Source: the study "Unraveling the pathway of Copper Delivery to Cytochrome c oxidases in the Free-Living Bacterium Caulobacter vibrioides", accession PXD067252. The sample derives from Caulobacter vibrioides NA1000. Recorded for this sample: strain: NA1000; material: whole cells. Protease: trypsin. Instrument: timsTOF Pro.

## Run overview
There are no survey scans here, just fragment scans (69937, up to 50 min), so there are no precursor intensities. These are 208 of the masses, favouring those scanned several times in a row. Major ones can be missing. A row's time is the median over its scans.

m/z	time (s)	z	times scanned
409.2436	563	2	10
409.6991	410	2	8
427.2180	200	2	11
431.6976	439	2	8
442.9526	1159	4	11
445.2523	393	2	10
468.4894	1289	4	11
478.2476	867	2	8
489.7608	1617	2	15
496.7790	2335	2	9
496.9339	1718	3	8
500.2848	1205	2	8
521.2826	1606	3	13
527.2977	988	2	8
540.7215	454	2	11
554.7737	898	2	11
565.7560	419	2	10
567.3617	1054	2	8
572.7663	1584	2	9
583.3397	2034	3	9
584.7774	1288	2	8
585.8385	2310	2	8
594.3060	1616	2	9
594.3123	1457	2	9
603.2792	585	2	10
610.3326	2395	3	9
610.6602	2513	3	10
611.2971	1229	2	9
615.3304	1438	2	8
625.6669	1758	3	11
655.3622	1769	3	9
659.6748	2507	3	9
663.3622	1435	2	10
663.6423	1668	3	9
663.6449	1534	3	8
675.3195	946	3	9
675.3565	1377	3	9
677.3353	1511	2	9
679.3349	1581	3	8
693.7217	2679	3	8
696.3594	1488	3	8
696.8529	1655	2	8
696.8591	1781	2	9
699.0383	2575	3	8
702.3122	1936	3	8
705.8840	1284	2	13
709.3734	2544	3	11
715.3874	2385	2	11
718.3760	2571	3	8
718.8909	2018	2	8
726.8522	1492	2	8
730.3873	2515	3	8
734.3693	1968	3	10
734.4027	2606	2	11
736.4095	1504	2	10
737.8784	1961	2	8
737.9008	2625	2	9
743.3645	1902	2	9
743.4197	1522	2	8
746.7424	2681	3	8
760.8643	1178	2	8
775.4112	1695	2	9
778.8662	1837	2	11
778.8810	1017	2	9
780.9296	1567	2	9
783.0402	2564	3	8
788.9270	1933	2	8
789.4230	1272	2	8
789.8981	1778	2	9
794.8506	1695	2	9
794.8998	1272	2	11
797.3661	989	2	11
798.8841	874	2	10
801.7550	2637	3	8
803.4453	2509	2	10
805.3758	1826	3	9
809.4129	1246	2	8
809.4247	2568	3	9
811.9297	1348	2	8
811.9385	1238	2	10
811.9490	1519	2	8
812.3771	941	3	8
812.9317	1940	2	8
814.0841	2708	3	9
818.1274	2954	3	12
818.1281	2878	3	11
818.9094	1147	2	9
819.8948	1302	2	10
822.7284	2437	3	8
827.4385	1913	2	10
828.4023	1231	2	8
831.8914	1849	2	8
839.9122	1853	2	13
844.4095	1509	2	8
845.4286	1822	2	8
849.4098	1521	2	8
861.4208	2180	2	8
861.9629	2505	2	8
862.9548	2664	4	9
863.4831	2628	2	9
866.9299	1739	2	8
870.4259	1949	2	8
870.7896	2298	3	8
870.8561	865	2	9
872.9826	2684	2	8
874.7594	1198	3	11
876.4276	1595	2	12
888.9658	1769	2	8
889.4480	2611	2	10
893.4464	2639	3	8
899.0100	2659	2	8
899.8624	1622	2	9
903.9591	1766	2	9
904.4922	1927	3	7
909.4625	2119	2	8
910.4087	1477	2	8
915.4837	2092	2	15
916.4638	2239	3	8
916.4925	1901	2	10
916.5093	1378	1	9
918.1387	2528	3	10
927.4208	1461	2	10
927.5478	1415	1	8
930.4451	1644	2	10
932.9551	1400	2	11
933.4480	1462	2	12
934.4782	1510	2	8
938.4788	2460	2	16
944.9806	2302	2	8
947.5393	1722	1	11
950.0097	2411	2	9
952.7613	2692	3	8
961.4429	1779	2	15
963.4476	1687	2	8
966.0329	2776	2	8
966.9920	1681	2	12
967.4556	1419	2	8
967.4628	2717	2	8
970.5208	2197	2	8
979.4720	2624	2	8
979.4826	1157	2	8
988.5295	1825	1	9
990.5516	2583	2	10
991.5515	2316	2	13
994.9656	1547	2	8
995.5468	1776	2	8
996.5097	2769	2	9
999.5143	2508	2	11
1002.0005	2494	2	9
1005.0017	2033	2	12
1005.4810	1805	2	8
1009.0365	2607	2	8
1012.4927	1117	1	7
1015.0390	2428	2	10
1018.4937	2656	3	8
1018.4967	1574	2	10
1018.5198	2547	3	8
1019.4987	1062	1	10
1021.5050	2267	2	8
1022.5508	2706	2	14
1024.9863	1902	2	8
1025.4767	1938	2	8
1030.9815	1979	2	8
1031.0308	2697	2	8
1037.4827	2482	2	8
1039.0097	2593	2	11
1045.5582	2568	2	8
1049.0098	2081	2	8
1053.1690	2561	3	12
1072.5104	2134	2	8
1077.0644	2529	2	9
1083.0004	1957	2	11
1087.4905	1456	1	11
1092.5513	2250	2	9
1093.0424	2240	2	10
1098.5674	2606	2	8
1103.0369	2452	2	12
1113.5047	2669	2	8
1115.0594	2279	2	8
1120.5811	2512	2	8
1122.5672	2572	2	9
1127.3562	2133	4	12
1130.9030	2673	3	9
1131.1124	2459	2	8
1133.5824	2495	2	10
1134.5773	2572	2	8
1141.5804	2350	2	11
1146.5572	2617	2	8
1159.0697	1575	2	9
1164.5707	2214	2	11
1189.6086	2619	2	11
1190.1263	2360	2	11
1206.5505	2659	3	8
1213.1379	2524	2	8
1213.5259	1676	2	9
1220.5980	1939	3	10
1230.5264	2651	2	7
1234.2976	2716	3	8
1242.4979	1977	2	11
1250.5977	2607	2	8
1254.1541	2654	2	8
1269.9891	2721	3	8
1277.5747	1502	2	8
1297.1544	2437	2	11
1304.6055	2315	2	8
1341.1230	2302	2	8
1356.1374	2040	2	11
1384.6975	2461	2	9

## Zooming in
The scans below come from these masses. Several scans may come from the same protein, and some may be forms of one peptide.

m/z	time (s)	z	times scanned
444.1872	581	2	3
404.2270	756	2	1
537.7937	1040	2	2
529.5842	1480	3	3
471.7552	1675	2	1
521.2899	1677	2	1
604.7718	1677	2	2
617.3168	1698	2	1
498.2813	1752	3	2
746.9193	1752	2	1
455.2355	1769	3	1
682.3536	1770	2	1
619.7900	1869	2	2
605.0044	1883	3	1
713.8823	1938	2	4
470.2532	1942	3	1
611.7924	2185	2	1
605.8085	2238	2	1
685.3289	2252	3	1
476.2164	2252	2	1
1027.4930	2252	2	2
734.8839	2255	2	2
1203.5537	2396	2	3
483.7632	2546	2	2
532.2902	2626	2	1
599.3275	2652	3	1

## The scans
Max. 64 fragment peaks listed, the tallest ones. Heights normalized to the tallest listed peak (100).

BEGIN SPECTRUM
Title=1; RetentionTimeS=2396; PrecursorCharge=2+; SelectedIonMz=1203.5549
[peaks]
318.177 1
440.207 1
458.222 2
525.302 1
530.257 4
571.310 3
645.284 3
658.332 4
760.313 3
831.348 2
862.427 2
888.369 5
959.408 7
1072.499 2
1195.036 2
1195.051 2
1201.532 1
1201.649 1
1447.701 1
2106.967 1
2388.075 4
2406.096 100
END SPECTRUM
Call: GLETGLSGFDEVEIAGADDPDNGK - confident, 99%
Peak identities: p 2406.096 | y10 959.408 | y9 888.369 | y5 530.257 | b7 658.332 | y6 645.284 | y7 760.313 | b6 571.310 | y11 1072.499 | b9 862.427 | y8 831.348 | b5 458.222 | p-NH3++ 1195.036 | y21 2106.967 | y12 1201.532 | y3 318.177 | b14 1447.701

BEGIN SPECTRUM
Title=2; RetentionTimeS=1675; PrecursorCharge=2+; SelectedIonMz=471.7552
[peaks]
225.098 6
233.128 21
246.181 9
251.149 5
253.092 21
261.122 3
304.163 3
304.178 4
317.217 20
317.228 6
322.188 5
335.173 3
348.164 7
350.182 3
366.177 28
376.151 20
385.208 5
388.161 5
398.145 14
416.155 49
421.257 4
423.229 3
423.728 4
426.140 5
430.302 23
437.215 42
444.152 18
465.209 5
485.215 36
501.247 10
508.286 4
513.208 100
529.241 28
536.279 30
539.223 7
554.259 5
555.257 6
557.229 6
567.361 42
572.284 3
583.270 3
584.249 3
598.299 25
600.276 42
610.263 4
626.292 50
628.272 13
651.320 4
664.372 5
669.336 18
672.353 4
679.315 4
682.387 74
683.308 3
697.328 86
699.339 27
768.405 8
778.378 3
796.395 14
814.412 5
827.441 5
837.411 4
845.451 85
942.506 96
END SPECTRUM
Call: PYDHIAVK - confident, 99%
Peak identities: b4 513.208 | p 942.506 | b6 697.328 | y7 845.451 | y6 682.387 | b5 626.292 | internal-YDH 416.155 | internal-DHIA 437.215 | y5 567.361 | a4 485.215 | internal-DHI 366.177 | internal-YDHI 529.241 | a5 598.299 | y4 430.302 | a2 233.128 | internal-DH 253.092 | y3 317.217 | b3 376.151 | a6 669.336 | b7 796.395 | y2 246.181 | a7 768.405 | internal-DH-CO 225.098 | y6-H2O 664.372 | internal-HI 251.149 | internal-HIA 322.188 | y7-H2O 827.441 | internal-HIAV 421.257 | b6-H2O 679.315 | b2 261.122 | y7++ 423.229

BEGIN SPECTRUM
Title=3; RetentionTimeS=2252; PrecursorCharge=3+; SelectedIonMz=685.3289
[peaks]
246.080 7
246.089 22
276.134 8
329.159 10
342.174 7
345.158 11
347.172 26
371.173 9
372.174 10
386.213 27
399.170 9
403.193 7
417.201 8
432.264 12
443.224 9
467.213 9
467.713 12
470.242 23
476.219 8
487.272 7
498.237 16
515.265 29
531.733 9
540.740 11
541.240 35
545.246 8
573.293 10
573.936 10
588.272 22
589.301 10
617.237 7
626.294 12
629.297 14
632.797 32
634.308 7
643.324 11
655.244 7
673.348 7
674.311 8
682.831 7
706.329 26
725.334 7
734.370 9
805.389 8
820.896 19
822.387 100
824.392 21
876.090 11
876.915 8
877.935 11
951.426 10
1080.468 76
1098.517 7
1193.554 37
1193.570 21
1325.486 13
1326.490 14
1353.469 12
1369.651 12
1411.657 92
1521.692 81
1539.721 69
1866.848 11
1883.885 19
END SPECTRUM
Call: GLMNVQFAIEEPHSDNPR - confident, 99%
Peak identities: y7 822.387 | y12 1411.657 | y13-H2O 1521.692 | y9 1080.468 | y13 1539.721 | y10 1193.554 | y11++ 632.797 | b5 515.265 | y3 386.213 | internal-QFA 347.172 | y12++ 706.329 | internal-MN 246.089 | y5 588.272 | y16 1883.885 | b5-NH3 498.237 | b6-NH3 626.294 | internal-MNV 345.158 | y16-NH3 1866.848 | y9++ 540.740 | b6 643.324 | y8 951.426 | internal-IEE 372.174 | y8-H2O++ 467.213 | b4-NH3 399.170 | y9-H2O++ 531.733 | y15++ 876.915 | internal-QF 276.134 | y8++ 476.219 | y6 725.334 | internal-NVQ 342.174 | a5 487.272

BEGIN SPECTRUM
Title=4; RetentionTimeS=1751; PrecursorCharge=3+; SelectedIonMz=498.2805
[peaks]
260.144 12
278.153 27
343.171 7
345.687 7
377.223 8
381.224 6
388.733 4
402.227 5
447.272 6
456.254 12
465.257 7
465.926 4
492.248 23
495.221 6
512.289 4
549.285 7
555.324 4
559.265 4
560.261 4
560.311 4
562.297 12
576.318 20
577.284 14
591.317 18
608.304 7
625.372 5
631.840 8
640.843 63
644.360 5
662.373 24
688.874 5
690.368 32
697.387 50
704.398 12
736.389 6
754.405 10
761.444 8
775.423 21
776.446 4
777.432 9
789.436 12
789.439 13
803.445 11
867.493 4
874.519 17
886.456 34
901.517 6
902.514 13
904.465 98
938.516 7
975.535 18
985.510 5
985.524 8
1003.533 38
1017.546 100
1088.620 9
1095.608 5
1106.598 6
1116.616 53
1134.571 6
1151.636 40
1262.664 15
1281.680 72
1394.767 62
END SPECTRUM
Call: VLEGRPHIVDVMK - confident, 99%
Peak identities: y11++ 640.843 | b10 1116.616 | y12++ 697.387 | y10 1151.636 | y2 278.153 | y4 492.248 | y10++ 576.318 | y5 591.317 | y11-H2O 1262.664 | b8 902.514 | y2-H2O 260.144 | internal-PHIVD 562.297 | y6 704.398 | b7 789.436 | internal-LEGR 456.254 | a10 1088.620 | y11-H2O++ 631.840 | y3 377.223 | a7 761.444 | y8 938.516 | internal-EGR 343.171 | y12+++ 465.257 | internal-PHIV 447.272 | y12-NH3++ 688.874 | b5 555.324

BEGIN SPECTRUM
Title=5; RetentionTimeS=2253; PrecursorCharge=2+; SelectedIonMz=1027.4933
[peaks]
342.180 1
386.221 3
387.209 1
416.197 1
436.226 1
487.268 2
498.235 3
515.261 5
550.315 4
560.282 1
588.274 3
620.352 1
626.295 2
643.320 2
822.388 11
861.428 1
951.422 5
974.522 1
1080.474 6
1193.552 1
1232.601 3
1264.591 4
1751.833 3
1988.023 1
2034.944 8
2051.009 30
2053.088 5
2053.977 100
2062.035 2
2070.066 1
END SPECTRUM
The same neutral mass as scan 3, in a different charge state and at about the same time. Shared peaks include scan 3's b5, b6, y3, y5, y7, y8, y9 and y10.
Call: GLMNVQFAIEEPHSDNPR - confident, 99%
Peak identities: p 2053.977 | y7 822.388 | y9 1080.474 | b5 515.261 | y8 951.422 | y11 1264.591 | b5-NH3 498.235 | b11 1232.601 | y5 588.274 | y3 386.221 | b6-NH3 626.295 | a5 487.268 | b6 643.320 | y10 1193.552 | internal-NVQ 342.180 | b8 861.428 | b4 416.197 | b9 974.522

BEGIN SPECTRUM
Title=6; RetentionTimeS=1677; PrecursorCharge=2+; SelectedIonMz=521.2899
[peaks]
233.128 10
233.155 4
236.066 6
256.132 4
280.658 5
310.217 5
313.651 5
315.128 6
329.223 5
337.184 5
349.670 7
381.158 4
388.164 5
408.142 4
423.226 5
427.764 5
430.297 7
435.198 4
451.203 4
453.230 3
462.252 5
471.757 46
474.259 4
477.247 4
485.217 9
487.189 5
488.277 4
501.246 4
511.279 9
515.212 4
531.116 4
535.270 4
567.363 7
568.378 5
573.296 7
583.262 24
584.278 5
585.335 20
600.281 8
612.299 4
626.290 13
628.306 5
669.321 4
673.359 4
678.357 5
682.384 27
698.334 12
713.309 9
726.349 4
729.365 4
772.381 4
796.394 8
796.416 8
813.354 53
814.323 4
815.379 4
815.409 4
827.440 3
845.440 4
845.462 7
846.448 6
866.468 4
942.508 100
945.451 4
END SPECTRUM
Against scan 2, the neutral mass is about 99.07 Da heavier. Shared peaks include scan 2's y4, y5, y6, y7 and y7++. Moved by the same mass: scan 2's b6 to 796.394 (b7 here).
Call: VPYDHIAVK - confident, 99%
Peak identities: y8 942.508 | y8++ 471.757 | y6 682.384 | internal-PYDHI 626.290 | b7 796.394 | y5 567.363 | y4 430.297 | y7 845.462 | y7++ 423.226 | y7-H2O 827.440

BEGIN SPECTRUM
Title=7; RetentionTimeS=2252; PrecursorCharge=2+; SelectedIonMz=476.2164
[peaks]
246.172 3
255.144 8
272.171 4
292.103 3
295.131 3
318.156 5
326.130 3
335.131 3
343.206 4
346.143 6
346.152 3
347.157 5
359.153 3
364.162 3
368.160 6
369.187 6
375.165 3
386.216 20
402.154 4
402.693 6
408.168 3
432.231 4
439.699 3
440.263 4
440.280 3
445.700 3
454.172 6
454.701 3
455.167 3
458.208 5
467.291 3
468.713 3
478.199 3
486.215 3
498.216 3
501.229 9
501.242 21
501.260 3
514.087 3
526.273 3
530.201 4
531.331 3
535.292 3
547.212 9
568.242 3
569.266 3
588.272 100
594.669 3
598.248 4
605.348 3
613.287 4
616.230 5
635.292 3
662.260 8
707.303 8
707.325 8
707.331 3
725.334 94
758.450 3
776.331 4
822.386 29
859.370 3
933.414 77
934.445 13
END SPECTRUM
Against scan 3, this peptide measures about 1102.55 Da lighter. Shared peaks include that scan's y3, y5, y6 and y7.
Call: EPHSDNPR - confident, 99%
Peak identities: y5 588.272 | y6 725.334 | y7 822.386 | y4 501.242 | y3 386.216 | y6-H2O 707.325 | y2-NH3 255.144 | b6-H2O 662.260 | y7-H2O++ 402.693 | internal-HSDN 454.172 | y3-NH3 369.187 | y2 272.171 | b3-H2O 346.152 | b3 364.162

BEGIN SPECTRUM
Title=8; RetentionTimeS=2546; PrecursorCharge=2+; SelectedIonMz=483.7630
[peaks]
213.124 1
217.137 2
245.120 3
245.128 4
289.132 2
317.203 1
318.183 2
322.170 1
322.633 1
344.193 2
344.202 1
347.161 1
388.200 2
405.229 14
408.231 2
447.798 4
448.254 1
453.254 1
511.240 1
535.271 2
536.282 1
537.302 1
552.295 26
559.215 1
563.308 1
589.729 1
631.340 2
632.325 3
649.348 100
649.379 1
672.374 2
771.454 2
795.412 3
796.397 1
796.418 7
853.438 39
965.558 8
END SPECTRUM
Call: IGFPFVMR - confident, 99%
Peak identities: y5 649.348 | y7 853.438 | y4 552.295 | y3 405.229 | y6 796.418 | internal-FP 245.128 | y5-NH3 632.325 | y3-NH3 388.200 | y4-NH3 535.271 | b3 318.183 | y2-NH3 289.132

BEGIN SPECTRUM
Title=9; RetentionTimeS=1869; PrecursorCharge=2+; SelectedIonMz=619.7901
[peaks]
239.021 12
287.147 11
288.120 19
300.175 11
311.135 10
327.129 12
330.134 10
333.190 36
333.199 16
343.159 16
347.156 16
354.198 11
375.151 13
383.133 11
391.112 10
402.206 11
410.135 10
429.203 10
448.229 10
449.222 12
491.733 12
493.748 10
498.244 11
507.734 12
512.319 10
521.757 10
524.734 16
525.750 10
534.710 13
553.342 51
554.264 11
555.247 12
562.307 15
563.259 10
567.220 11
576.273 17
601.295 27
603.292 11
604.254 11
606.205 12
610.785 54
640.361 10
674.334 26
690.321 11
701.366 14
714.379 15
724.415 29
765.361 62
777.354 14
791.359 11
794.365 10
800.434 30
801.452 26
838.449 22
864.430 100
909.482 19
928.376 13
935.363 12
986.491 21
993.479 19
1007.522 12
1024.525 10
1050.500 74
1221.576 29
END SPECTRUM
Call: STGEVM(ox)GLDWK - confident, 99%
Peak identities: y7 864.430 | y9 1050.500 | y6 765.361 | p-H2O++ 610.785 | y2 333.190 | y7-CH4SO 800.434 | y5-NH3 601.295 | y9-CH4SO 986.491 | internal-TGE 288.120 | y8 993.479 | y10++ 576.273 | a4 347.156 | y6-CH4SO 701.366 | b4 375.151 | b8 791.359 | y9++ 525.750 | y9-CH4SO++ 493.748

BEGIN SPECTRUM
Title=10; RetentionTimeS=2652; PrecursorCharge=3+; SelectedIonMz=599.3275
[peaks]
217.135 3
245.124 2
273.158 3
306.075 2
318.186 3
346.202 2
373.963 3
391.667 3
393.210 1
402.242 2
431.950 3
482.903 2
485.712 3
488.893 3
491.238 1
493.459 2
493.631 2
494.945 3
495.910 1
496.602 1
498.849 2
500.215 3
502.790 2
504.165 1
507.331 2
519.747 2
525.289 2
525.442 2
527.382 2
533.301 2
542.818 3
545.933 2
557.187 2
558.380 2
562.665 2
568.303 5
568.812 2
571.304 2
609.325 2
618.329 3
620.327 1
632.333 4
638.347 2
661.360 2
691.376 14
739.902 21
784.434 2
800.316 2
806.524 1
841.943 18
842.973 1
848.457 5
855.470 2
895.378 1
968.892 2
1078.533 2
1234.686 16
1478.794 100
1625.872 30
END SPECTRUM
Compared with scan 8, the neutral mass is about 829.45 Da heavier. Recurring here: that scan's b3. Moved by the same mass: scan 8's y3 to 1234.686 (y11 here), y5 to 1478.794 (y13 here), y6 to 1625.872 (y14 here).
Call: IGFPFVMRPSYVLGGR - confident, 99%
Peak identities: y13 1478.794 | y14 1625.872 | y13++ 739.902 | y15++ 841.943 | y11 1234.686 | y12++ 691.376 | y8 848.457 | y10++ 568.303 | b3 318.186 | y11-NH3++ 609.325 | b6 661.360 | y4 402.242 | y9++ 502.790

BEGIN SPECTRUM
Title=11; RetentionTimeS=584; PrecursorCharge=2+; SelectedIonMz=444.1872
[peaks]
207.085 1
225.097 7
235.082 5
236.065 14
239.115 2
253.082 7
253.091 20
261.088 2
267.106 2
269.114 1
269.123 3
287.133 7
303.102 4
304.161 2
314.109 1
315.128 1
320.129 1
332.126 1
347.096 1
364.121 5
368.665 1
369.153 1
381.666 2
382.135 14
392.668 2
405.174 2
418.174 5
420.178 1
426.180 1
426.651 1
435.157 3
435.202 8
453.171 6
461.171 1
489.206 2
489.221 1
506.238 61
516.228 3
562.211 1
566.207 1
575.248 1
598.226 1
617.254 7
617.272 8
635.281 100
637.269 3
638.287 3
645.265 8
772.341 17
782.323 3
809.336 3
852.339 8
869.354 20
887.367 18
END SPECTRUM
Call: DHEAMER - confident, 99%
Peak identities: y5 635.281 | y4 506.238 | b2 253.091 | p 887.367 | y6 772.341 | b3 382.135 | y5-H2O 617.272 | y3 435.202 | y2-NH3 287.133 | a2 225.097 | b4 453.171 | b2-H2O 235.082 | b3-H2O 364.121 | y3-NH3 418.174 | b4-H2O 435.157 | internal-HE-CO 239.115 | internal-HE 267.106 | y2 304.161 | internal-ME 261.088 | internal-EAME 461.171 | internal-EAM 332.126 | b5-H2O 566.207

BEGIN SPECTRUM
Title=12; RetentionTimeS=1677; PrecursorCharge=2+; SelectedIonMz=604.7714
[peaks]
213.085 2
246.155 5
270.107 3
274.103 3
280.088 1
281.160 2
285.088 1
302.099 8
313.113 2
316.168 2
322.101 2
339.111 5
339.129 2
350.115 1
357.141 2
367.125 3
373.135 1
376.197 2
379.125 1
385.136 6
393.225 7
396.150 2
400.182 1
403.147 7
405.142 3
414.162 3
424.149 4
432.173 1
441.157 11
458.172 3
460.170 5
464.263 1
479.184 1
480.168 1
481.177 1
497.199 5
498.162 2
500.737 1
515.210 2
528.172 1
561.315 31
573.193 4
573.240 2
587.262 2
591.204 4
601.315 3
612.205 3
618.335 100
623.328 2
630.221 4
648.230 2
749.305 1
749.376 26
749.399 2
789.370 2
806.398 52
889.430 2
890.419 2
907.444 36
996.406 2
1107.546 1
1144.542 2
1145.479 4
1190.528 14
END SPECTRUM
Call: DGETGMGPAFAR - confident, 99%
Peak identities: y6 618.335 | y8 806.398 | y9 907.444 | y5 561.315 | y7 749.376 | b3 302.099 | b4 403.147 | y3 393.225 | b4-H2O 385.136 | b5 460.170 | y2 246.155 | b6 591.204 | b7-H2O 630.221 | b6-H2O 573.193 | y6-NH3 601.315 | a3 274.103 | y8-NH3 789.370 | y3-NH3 376.197 | y9-NH3 890.419 | b7 648.230 | y9-H2O 889.430 | internal-PAF 316.168 | y4 464.263 | a5 432.173

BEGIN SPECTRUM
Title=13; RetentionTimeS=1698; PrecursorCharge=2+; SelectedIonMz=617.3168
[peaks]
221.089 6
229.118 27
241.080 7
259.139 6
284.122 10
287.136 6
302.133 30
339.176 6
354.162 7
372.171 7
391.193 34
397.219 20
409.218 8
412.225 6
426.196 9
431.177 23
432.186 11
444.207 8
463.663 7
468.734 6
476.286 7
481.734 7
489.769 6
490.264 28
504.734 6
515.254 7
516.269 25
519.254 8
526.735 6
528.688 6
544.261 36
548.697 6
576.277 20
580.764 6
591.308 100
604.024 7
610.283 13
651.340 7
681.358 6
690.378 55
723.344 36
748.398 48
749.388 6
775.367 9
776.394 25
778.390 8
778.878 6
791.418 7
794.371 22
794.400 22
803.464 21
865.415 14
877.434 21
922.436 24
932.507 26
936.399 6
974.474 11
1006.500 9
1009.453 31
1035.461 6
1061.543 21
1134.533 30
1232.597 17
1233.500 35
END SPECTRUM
Call: TAEELVTVTDR - confident, 99%
Peak identities: y5 591.308 | y6 690.378 | b5 544.261 | y3 391.193 | b3 302.133 | y4 490.264 | y8 932.507 | a5 516.269 | b4 431.177 | y9 1061.543 | y7 803.464 | b3-H2O 284.122

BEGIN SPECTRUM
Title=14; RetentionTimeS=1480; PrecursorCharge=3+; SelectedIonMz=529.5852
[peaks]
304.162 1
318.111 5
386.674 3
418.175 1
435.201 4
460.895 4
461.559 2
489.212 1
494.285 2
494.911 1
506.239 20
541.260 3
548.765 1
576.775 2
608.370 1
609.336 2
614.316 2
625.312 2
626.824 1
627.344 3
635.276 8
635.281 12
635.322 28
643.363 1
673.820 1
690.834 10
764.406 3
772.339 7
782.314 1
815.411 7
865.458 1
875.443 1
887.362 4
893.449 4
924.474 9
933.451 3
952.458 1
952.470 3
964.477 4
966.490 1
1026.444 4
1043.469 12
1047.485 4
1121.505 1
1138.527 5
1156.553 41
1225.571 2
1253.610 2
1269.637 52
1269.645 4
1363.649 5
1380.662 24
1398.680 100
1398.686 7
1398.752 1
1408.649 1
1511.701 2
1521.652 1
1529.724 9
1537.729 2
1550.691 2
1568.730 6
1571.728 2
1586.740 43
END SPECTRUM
Compared with scan 11, this peptide measures about 699.37 Da heavier. Shared peaks include scan 11's y2, y3, y4, y5 and y6. Moved by the same mass: that scan's b2 to 952.470 (b8 here).
Call: GMEIIRDHEAMER - confident, 99%
Peak identities: y11 1398.680 | y10 1269.637 | p 1586.740 | y9 1156.553 | y10++ 635.322 | y11-H2O 1380.662 | y4 506.239 | y8 1043.469 | y5 635.281 | y11-H2O++ 690.834 | y12 1529.724 | a8 924.474 | y6 772.339 | b7 815.411 | b3 318.111 | y8-NH3 1026.444 | y7 887.362 | y3 435.201 | b8 952.470 | y6++ 386.674 | b9++ 541.260 | y12-H2O 1511.701 | b10++ 576.775 | y2 304.162 | y3-NH3 418.175 | y4-NH3 489.212

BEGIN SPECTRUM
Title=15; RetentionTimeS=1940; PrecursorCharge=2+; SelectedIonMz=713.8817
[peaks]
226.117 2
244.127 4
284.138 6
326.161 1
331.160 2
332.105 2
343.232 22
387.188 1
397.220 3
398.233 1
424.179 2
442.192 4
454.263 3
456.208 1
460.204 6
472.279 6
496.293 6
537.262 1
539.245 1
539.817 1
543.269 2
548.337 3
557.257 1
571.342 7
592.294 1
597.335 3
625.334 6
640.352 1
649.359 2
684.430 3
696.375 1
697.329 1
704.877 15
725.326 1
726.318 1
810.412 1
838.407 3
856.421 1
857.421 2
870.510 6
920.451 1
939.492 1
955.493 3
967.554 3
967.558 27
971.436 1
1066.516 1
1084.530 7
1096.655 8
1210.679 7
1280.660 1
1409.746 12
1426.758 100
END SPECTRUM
Call: ESDKPWIVEPVK - confident, 99%
Peak identities: p 1426.758 | y8 967.558 | y3 343.232 | p-H2O++ 704.877 | y5 571.342 | b9 1084.530 | y10 1210.679 | y4 472.279 | y7 870.510 | internal-PW 284.138 | internal-PWIVE 625.334 | b4 460.204 | internal-PWIV 496.293 | internal-DK 244.127 | b4-H2O 442.192 | y9++ 548.337 | y4-H2O 454.263 | b8 955.493 | b7-H2O 838.407 | y10-NH3++ 597.335 | y6 684.430 | internal-PWI 397.220 | y11++ 649.359 | internal-SDK 331.160 | b3 332.105 | b5-H2O 539.245 | y9-NH3++ 539.817 | b7 856.421 | b11 1280.660 | b9-H2O 1066.516 | b5 557.257 | b6-NH3 726.318 | b6-H2O 725.326 | y11-H2O++ 640.352

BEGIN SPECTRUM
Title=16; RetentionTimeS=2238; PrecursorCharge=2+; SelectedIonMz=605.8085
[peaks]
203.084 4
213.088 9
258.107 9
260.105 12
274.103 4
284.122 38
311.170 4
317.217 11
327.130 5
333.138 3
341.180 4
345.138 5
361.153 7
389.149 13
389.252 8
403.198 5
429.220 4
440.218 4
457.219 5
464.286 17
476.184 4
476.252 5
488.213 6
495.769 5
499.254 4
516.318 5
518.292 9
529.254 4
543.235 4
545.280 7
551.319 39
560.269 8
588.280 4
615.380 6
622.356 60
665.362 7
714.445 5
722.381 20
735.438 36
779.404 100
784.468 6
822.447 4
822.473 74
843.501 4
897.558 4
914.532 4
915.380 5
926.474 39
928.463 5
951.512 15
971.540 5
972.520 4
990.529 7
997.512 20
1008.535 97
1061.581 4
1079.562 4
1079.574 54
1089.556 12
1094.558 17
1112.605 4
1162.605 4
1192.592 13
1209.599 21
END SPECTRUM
Call: MAGESLASFGLK - confident, 99%
Peak identities: y10 1008.535 | y8 822.473 | y6 622.356 | y11 1079.574 | y5 551.319 | y7 735.438 | y4 464.286 | y9 951.512 | b4 389.149 | b3 260.105 | y3 317.217 | internal-AGE 258.107 | y10-H2O 990.529 | a4 361.153 | y10-H2O++ 495.769 | internal-AGES 345.138 | b5 476.184 | internal-GES 274.103 | b2 203.084

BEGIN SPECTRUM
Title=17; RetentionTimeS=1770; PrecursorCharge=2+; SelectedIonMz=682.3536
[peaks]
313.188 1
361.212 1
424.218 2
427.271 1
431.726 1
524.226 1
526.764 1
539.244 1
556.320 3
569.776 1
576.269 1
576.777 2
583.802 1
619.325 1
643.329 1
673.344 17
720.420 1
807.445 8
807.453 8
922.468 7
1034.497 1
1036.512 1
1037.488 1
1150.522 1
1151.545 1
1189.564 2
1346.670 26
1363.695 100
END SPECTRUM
Call: QALEDSFEIRR - confident, 99%
Peak identities: p 1363.695 | p-H2O++ 673.344 | y6 807.445 | y7 922.468 | y4-NH3 556.320 | b4-H2O 424.218 | b10 1189.564 | b5-H2O 539.244 | b3 313.188 | y5 720.420 | y8-NH3 1034.497 | y3-NH3 427.271

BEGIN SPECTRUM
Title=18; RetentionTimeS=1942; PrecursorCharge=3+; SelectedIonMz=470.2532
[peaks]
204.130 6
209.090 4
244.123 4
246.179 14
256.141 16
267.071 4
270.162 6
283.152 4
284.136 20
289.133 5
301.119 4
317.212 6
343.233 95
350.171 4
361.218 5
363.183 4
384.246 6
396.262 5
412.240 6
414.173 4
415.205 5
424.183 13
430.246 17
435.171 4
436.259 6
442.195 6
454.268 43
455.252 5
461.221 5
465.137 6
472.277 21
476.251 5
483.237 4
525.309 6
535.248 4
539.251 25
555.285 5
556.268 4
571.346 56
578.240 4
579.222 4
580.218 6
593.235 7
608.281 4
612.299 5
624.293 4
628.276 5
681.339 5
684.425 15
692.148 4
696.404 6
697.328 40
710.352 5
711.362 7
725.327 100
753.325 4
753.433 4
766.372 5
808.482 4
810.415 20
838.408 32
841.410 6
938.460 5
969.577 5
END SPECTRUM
Call: ES(-h2o)DKPWIVEPVK - possible, 40% or ESD(-h2o)KPWIVEPVK - unlikely, 25% or E(-h2o)SDKPWIVEPVK - unlikely, 25%
Peak identities, assuming the first: b6 725.327 | y3 343.233 | y5 571.346 | y4-H2O 454.268 | a6 697.328 | b7 838.408 | b5 539.251 | y4 472.277 | a7 810.415 | y6 684.425 | y2 246.179 | b4-H2O 424.183 | b4 442.195 | y4-NH3 455.252

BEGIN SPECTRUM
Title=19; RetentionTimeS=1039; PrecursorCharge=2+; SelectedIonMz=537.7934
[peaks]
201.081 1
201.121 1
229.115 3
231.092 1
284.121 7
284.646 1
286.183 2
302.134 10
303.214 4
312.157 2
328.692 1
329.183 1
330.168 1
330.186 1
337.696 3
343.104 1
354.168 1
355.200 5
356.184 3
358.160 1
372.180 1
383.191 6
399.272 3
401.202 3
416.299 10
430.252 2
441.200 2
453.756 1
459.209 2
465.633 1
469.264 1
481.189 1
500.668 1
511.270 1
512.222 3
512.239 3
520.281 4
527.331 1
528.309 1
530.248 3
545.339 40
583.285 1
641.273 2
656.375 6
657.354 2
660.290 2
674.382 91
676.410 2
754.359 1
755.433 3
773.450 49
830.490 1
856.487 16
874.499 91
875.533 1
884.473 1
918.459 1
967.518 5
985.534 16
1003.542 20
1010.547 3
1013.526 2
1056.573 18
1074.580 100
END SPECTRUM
Call: AETVEELKR - confident, 99%
Peak identities: p 1074.580 | y7 874.499 | y5 674.382 | y6 773.450 | y4 545.339 | y8 1003.542 | y7-H2O 856.487 | y8-H2O 985.534 | y3 416.299 | b3 302.134 | b3-H2O 284.121 | y5-H2O 656.375 | b4-H2O 383.191 | y2 303.214 | y5++ 337.696 | y3-NH3 399.272 | y6-H2O 755.433 | b5 530.248 | b4 401.202 | b5-H2O 512.239 | internal-ETVE 459.209 | y5-NH3 657.354 | b6-H2O 641.273 | internal-ETV-H2O 312.157 | y2-NH3 286.183 | internal-VEE 358.160 | b7-H2O 754.359 | y5-H2O++ 328.692 | y4-H2O 527.331 | y4-NH3 528.309 | internal-TV 201.121 | internal-ETV 330.168 | y5-NH3++ 329.183

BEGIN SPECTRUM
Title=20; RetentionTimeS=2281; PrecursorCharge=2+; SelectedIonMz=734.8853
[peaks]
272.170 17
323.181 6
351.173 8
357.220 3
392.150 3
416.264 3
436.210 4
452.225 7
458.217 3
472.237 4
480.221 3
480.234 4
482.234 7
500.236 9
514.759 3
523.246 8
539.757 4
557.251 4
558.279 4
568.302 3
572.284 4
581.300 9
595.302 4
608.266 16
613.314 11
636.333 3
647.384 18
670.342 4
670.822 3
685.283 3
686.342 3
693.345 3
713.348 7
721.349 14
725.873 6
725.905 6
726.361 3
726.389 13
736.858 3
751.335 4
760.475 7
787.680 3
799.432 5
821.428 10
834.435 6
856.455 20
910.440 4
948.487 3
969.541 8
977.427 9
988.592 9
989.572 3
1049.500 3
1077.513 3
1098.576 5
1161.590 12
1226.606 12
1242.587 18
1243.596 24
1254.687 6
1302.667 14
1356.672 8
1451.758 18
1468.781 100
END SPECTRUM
Call: IGAEEIGLALDDPR - probable, 90%
Peak identities: y8 856.455 | y2 272.170 | b6 613.314 | b5 500.236 | y9 969.541 | p-H2O++ 725.873 | y10 1098.576 | y7 799.432 | b6-H2O 595.302 | a5 472.237 | b7 670.342 | y6 686.342 | p-NH3++ 726.361

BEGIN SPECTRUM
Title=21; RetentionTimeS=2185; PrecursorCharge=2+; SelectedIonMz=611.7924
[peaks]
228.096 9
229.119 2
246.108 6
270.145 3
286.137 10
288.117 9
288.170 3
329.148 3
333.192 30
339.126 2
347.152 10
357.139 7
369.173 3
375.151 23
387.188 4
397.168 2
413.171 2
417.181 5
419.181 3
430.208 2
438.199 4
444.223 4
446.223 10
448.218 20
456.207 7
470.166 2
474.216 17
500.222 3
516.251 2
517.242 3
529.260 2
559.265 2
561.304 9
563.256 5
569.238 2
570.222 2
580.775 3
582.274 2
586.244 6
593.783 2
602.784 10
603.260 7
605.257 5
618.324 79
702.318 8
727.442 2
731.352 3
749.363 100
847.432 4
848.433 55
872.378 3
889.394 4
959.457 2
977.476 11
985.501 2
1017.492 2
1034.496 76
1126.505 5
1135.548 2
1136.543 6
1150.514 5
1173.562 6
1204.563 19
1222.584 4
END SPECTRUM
Compared with scan 9, the neutral mass is about 16.00 Da lighter. Shared peaks include scan 9's b4 and y2. Moved by the same mass: scan 9's y6 to 749.363, y7 to 848.433, y8 to 977.476, y9 to 1034.496.
Call: STGEVMGLDWK - confident, 99%
Peak identities: y6 749.363 | y5 618.324 | y9 1034.496 | y7 848.433 | y2 333.192 | b4 375.151 | y3 448.218 | b5 474.216 | y8 977.476 | p-H2O++ 602.784 | internal-GEV 286.137 | a5 446.223 | y4 561.304 | internal-TGE 288.117 | b3-H2O 228.096 | b5-H2O 456.207 | b4-H2O 357.139 | b3 246.108 | internal-GEVM 417.181 | b6 605.257 | internal-TGEV 387.188 | p 1222.584 | b9-H2O 872.378 | y6-H2O 731.352 | y3-H2O 430.208 | internal-EV 229.119 | y10 1135.548 | y8-H2O 959.457 | y10-H2O++ 559.265

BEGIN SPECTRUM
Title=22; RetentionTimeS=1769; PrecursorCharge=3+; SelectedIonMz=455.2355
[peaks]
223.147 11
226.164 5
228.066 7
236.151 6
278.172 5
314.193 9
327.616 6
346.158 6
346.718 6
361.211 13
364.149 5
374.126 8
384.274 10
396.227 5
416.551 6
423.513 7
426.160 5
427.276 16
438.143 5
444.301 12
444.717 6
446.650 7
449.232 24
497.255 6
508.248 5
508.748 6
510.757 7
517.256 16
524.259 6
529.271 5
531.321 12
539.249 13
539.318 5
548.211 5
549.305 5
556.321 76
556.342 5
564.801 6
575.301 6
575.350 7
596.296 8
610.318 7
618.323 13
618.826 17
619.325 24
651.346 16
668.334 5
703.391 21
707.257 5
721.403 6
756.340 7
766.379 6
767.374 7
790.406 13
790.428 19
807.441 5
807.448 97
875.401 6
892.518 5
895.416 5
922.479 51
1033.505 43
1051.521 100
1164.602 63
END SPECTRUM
Call: QALEDSFEIRR - confident, 99%
Peak identities: y8 1051.521 | y6 807.448 | y4-NH3 556.321 | y9 1164.602 | y7 922.479 | y8-H2O 1033.505 | p-H2O+++ 449.232 | y10++ M+2 619.325 | y5-NH3 703.391 | y6-NH3 790.428 | y10++ M+1 618.826 | y8-H2O++ 517.256 | y3-NH3 427.276 | b5-H2O 539.249 | y10++ 618.323 | y3 444.301 | y2-NH3 314.193 | y4-H2O++ 278.172 | internal-SFE 364.149

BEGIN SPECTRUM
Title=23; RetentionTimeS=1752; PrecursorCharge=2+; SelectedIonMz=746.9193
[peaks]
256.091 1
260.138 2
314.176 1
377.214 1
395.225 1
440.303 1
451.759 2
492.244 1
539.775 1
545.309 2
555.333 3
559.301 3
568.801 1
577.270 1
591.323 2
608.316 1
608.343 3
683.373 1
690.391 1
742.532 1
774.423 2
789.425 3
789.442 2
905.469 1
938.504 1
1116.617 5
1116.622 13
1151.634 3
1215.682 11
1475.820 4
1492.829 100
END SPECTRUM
Same neutral mass as scan 4, at another charge and at about the same time. Recurring here: scan 4's b5, b7, b10, y4, y5, y8 and y10.
Call: VLEGRPHIVDVMK - confident, 99%
Peak identities: p 1492.829 | b11 1215.682 | b10 1116.617 | b11++ 608.343 | y10 1151.634 | b5 555.333 | y5 591.323 | b8++ 451.759 | b7 789.442 | b7++ 395.225 | y4 492.244 | y8 938.504

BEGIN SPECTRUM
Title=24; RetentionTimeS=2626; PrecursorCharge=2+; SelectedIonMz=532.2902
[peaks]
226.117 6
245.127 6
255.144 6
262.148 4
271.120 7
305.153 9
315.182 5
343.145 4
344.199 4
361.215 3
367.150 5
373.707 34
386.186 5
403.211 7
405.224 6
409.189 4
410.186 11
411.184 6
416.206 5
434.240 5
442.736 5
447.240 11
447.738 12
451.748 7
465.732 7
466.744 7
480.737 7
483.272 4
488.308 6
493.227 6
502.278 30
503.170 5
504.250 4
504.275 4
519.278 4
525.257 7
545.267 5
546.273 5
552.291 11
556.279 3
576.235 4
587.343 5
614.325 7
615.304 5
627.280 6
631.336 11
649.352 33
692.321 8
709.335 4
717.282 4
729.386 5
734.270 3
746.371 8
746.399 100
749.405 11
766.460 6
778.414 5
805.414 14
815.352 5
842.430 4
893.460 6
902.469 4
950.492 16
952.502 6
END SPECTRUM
Compared with scan 8, the neutral mass is about 97.05 Da heavier. Moved by the same mass: scan 8's y3 to 502.278 (y4 here), y4 to 649.352 (y5 here), y5 to 746.399 (y6 here), y6 to 893.460 (y7 here), y7 to 950.492 (y8 here).
Call: IGFPFVMRP - confident, 99%
Peak identities: y6 746.399 | y6++ 373.707 | y5 649.352 | y4 502.278 | y8 950.492 | y7++ M+1 447.738 | y7++ 447.240 | internal-PFVMR 631.336 | y3 403.211 | y2-NH3 255.144 | internal-FP 245.127 | y7 893.460 | y3-NH3 386.186 | y6-NH3 729.386 | internal-PFV 344.199

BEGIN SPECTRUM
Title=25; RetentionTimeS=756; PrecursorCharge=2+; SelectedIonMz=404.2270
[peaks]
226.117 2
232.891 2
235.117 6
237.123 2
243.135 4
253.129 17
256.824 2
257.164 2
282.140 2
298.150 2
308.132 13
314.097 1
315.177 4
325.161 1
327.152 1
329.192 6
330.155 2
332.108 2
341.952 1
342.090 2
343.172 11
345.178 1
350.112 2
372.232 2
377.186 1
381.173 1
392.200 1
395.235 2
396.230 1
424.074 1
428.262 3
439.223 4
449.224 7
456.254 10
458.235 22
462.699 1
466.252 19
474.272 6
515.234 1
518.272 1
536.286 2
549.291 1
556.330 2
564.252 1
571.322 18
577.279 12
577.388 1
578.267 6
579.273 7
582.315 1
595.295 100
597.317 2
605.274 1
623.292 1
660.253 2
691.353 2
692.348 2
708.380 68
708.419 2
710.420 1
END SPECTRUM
Relative to scan 4, this peptide measures about 685.38 Da lighter. Moved by the same mass, divided by the ion's charge: that scan's y8 to 253.129 (y2 here), y10 to 466.252 (y4 here), y11++ to 298.150 (y5++ here).
Call: VLEGRPH - probable, 95%
Peak identities: y5 595.295 | y6 708.380 | y4 466.252 | y2 253.129 | y5-H2O 577.279 | internal-EGR 343.172 | internal-LEGR 456.254 | y4-NH3 449.224 | y2-H2O 235.117 | y5-NH3 578.267 | internal-LE 243.135 | y5++ 298.150 | y6-NH3 691.353 | y3-NH3 392.200 | internal-EGR-H2O 325.161

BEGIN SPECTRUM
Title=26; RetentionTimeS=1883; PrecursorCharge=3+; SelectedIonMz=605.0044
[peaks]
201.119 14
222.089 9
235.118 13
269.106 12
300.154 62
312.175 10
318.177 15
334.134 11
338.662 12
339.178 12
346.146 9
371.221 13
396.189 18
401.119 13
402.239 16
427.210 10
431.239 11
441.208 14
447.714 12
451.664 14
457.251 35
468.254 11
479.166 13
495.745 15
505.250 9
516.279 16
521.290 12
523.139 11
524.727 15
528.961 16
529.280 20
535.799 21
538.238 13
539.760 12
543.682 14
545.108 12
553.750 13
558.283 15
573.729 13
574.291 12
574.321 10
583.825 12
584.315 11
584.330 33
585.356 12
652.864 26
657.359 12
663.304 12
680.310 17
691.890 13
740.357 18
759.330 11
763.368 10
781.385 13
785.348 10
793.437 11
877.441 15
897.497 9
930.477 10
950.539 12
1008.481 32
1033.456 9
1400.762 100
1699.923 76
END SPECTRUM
Call: IDALPHPEIIEKPQGR - probable, 90%
Peak identities: y12 1400.762 | y15 1699.923 | b3 300.154 | y4 457.251 | y12-H2O++ 691.890 | y10++ 583.825 | y5 585.356

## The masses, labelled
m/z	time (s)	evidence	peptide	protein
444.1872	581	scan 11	DHEAMER	carB
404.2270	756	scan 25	VLEGRPH	carB
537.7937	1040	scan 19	AETVEELKR	carB
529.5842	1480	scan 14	GMEIIRDHEAMER	carB
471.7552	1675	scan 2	PYDHIAVK	carB
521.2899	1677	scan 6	VPYDHIAVK	carB
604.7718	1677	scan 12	DGETGMGPAFAR	carB
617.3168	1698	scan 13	TAEELVTVTDR	Acetyl-coenzyme A synthetase (A0A0H3C820)
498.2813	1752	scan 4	VLEGRPHIVDVMK	carB
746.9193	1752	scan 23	VLEGRPHIVDVMK	carB
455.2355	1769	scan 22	QALEDSFEIRR	carB
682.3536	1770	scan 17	QALEDSFEIRR	carB
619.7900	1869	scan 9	STGEVM(ox)GLDWK	carB
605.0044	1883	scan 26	IDALPHPEIIEKPQGR	Acetyl-coenzyme A synthetase (A0A0H3C820)
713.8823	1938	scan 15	ESDKPWIVEPVK	carB
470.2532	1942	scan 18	ES(-h2o)DKPWIVEPVK (site uncertain)	carB
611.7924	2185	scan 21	STGEVMGLDWK	carB
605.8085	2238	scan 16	MAGESLASFGLK	carB
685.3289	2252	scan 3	GLMNVQFAIEEPHSDNPR	carB
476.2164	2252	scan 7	EPHSDNPR	carB
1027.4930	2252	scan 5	GLMNVQFAIEEPHSDNPR	carB
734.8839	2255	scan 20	IGAEEIGLALDDPR	Acetyl-coenzyme A synthetase (A0A0H3C820)
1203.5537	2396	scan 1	GLETGLSGFDEVEIAGADDPDNGK	carB
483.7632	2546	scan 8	IGFPFVMR	carB
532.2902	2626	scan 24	IGFPFVMRP	carB
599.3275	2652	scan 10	IGFPFVMRPSYVLGGR	carB

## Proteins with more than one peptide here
- Scans 1, 2, 3, 4, 5, 6, 7, 8, 9, 10, 11, 12, 14, 15, 16, 17, 18, 19, 21, 22, 23, 24 and 25: 18 peptides of Carbamoyl phosphate synthase large chain (carB, Q9A4D6). These scans cover residues 401-424, 720-748, 815-823, 836-853, 886-897, 899-907, 929-939, 941-952, 977-988, 1020-1032 and 1047-1057 of its 1099 residues.
- Scans 13, 20 and 26: 3 peptides of Acetyl-coenzyme A synthetase (CCNA_02045, A0A0H3C820). These scans cover residues 230-240, 342-355 and 431-446 of its 516 residues.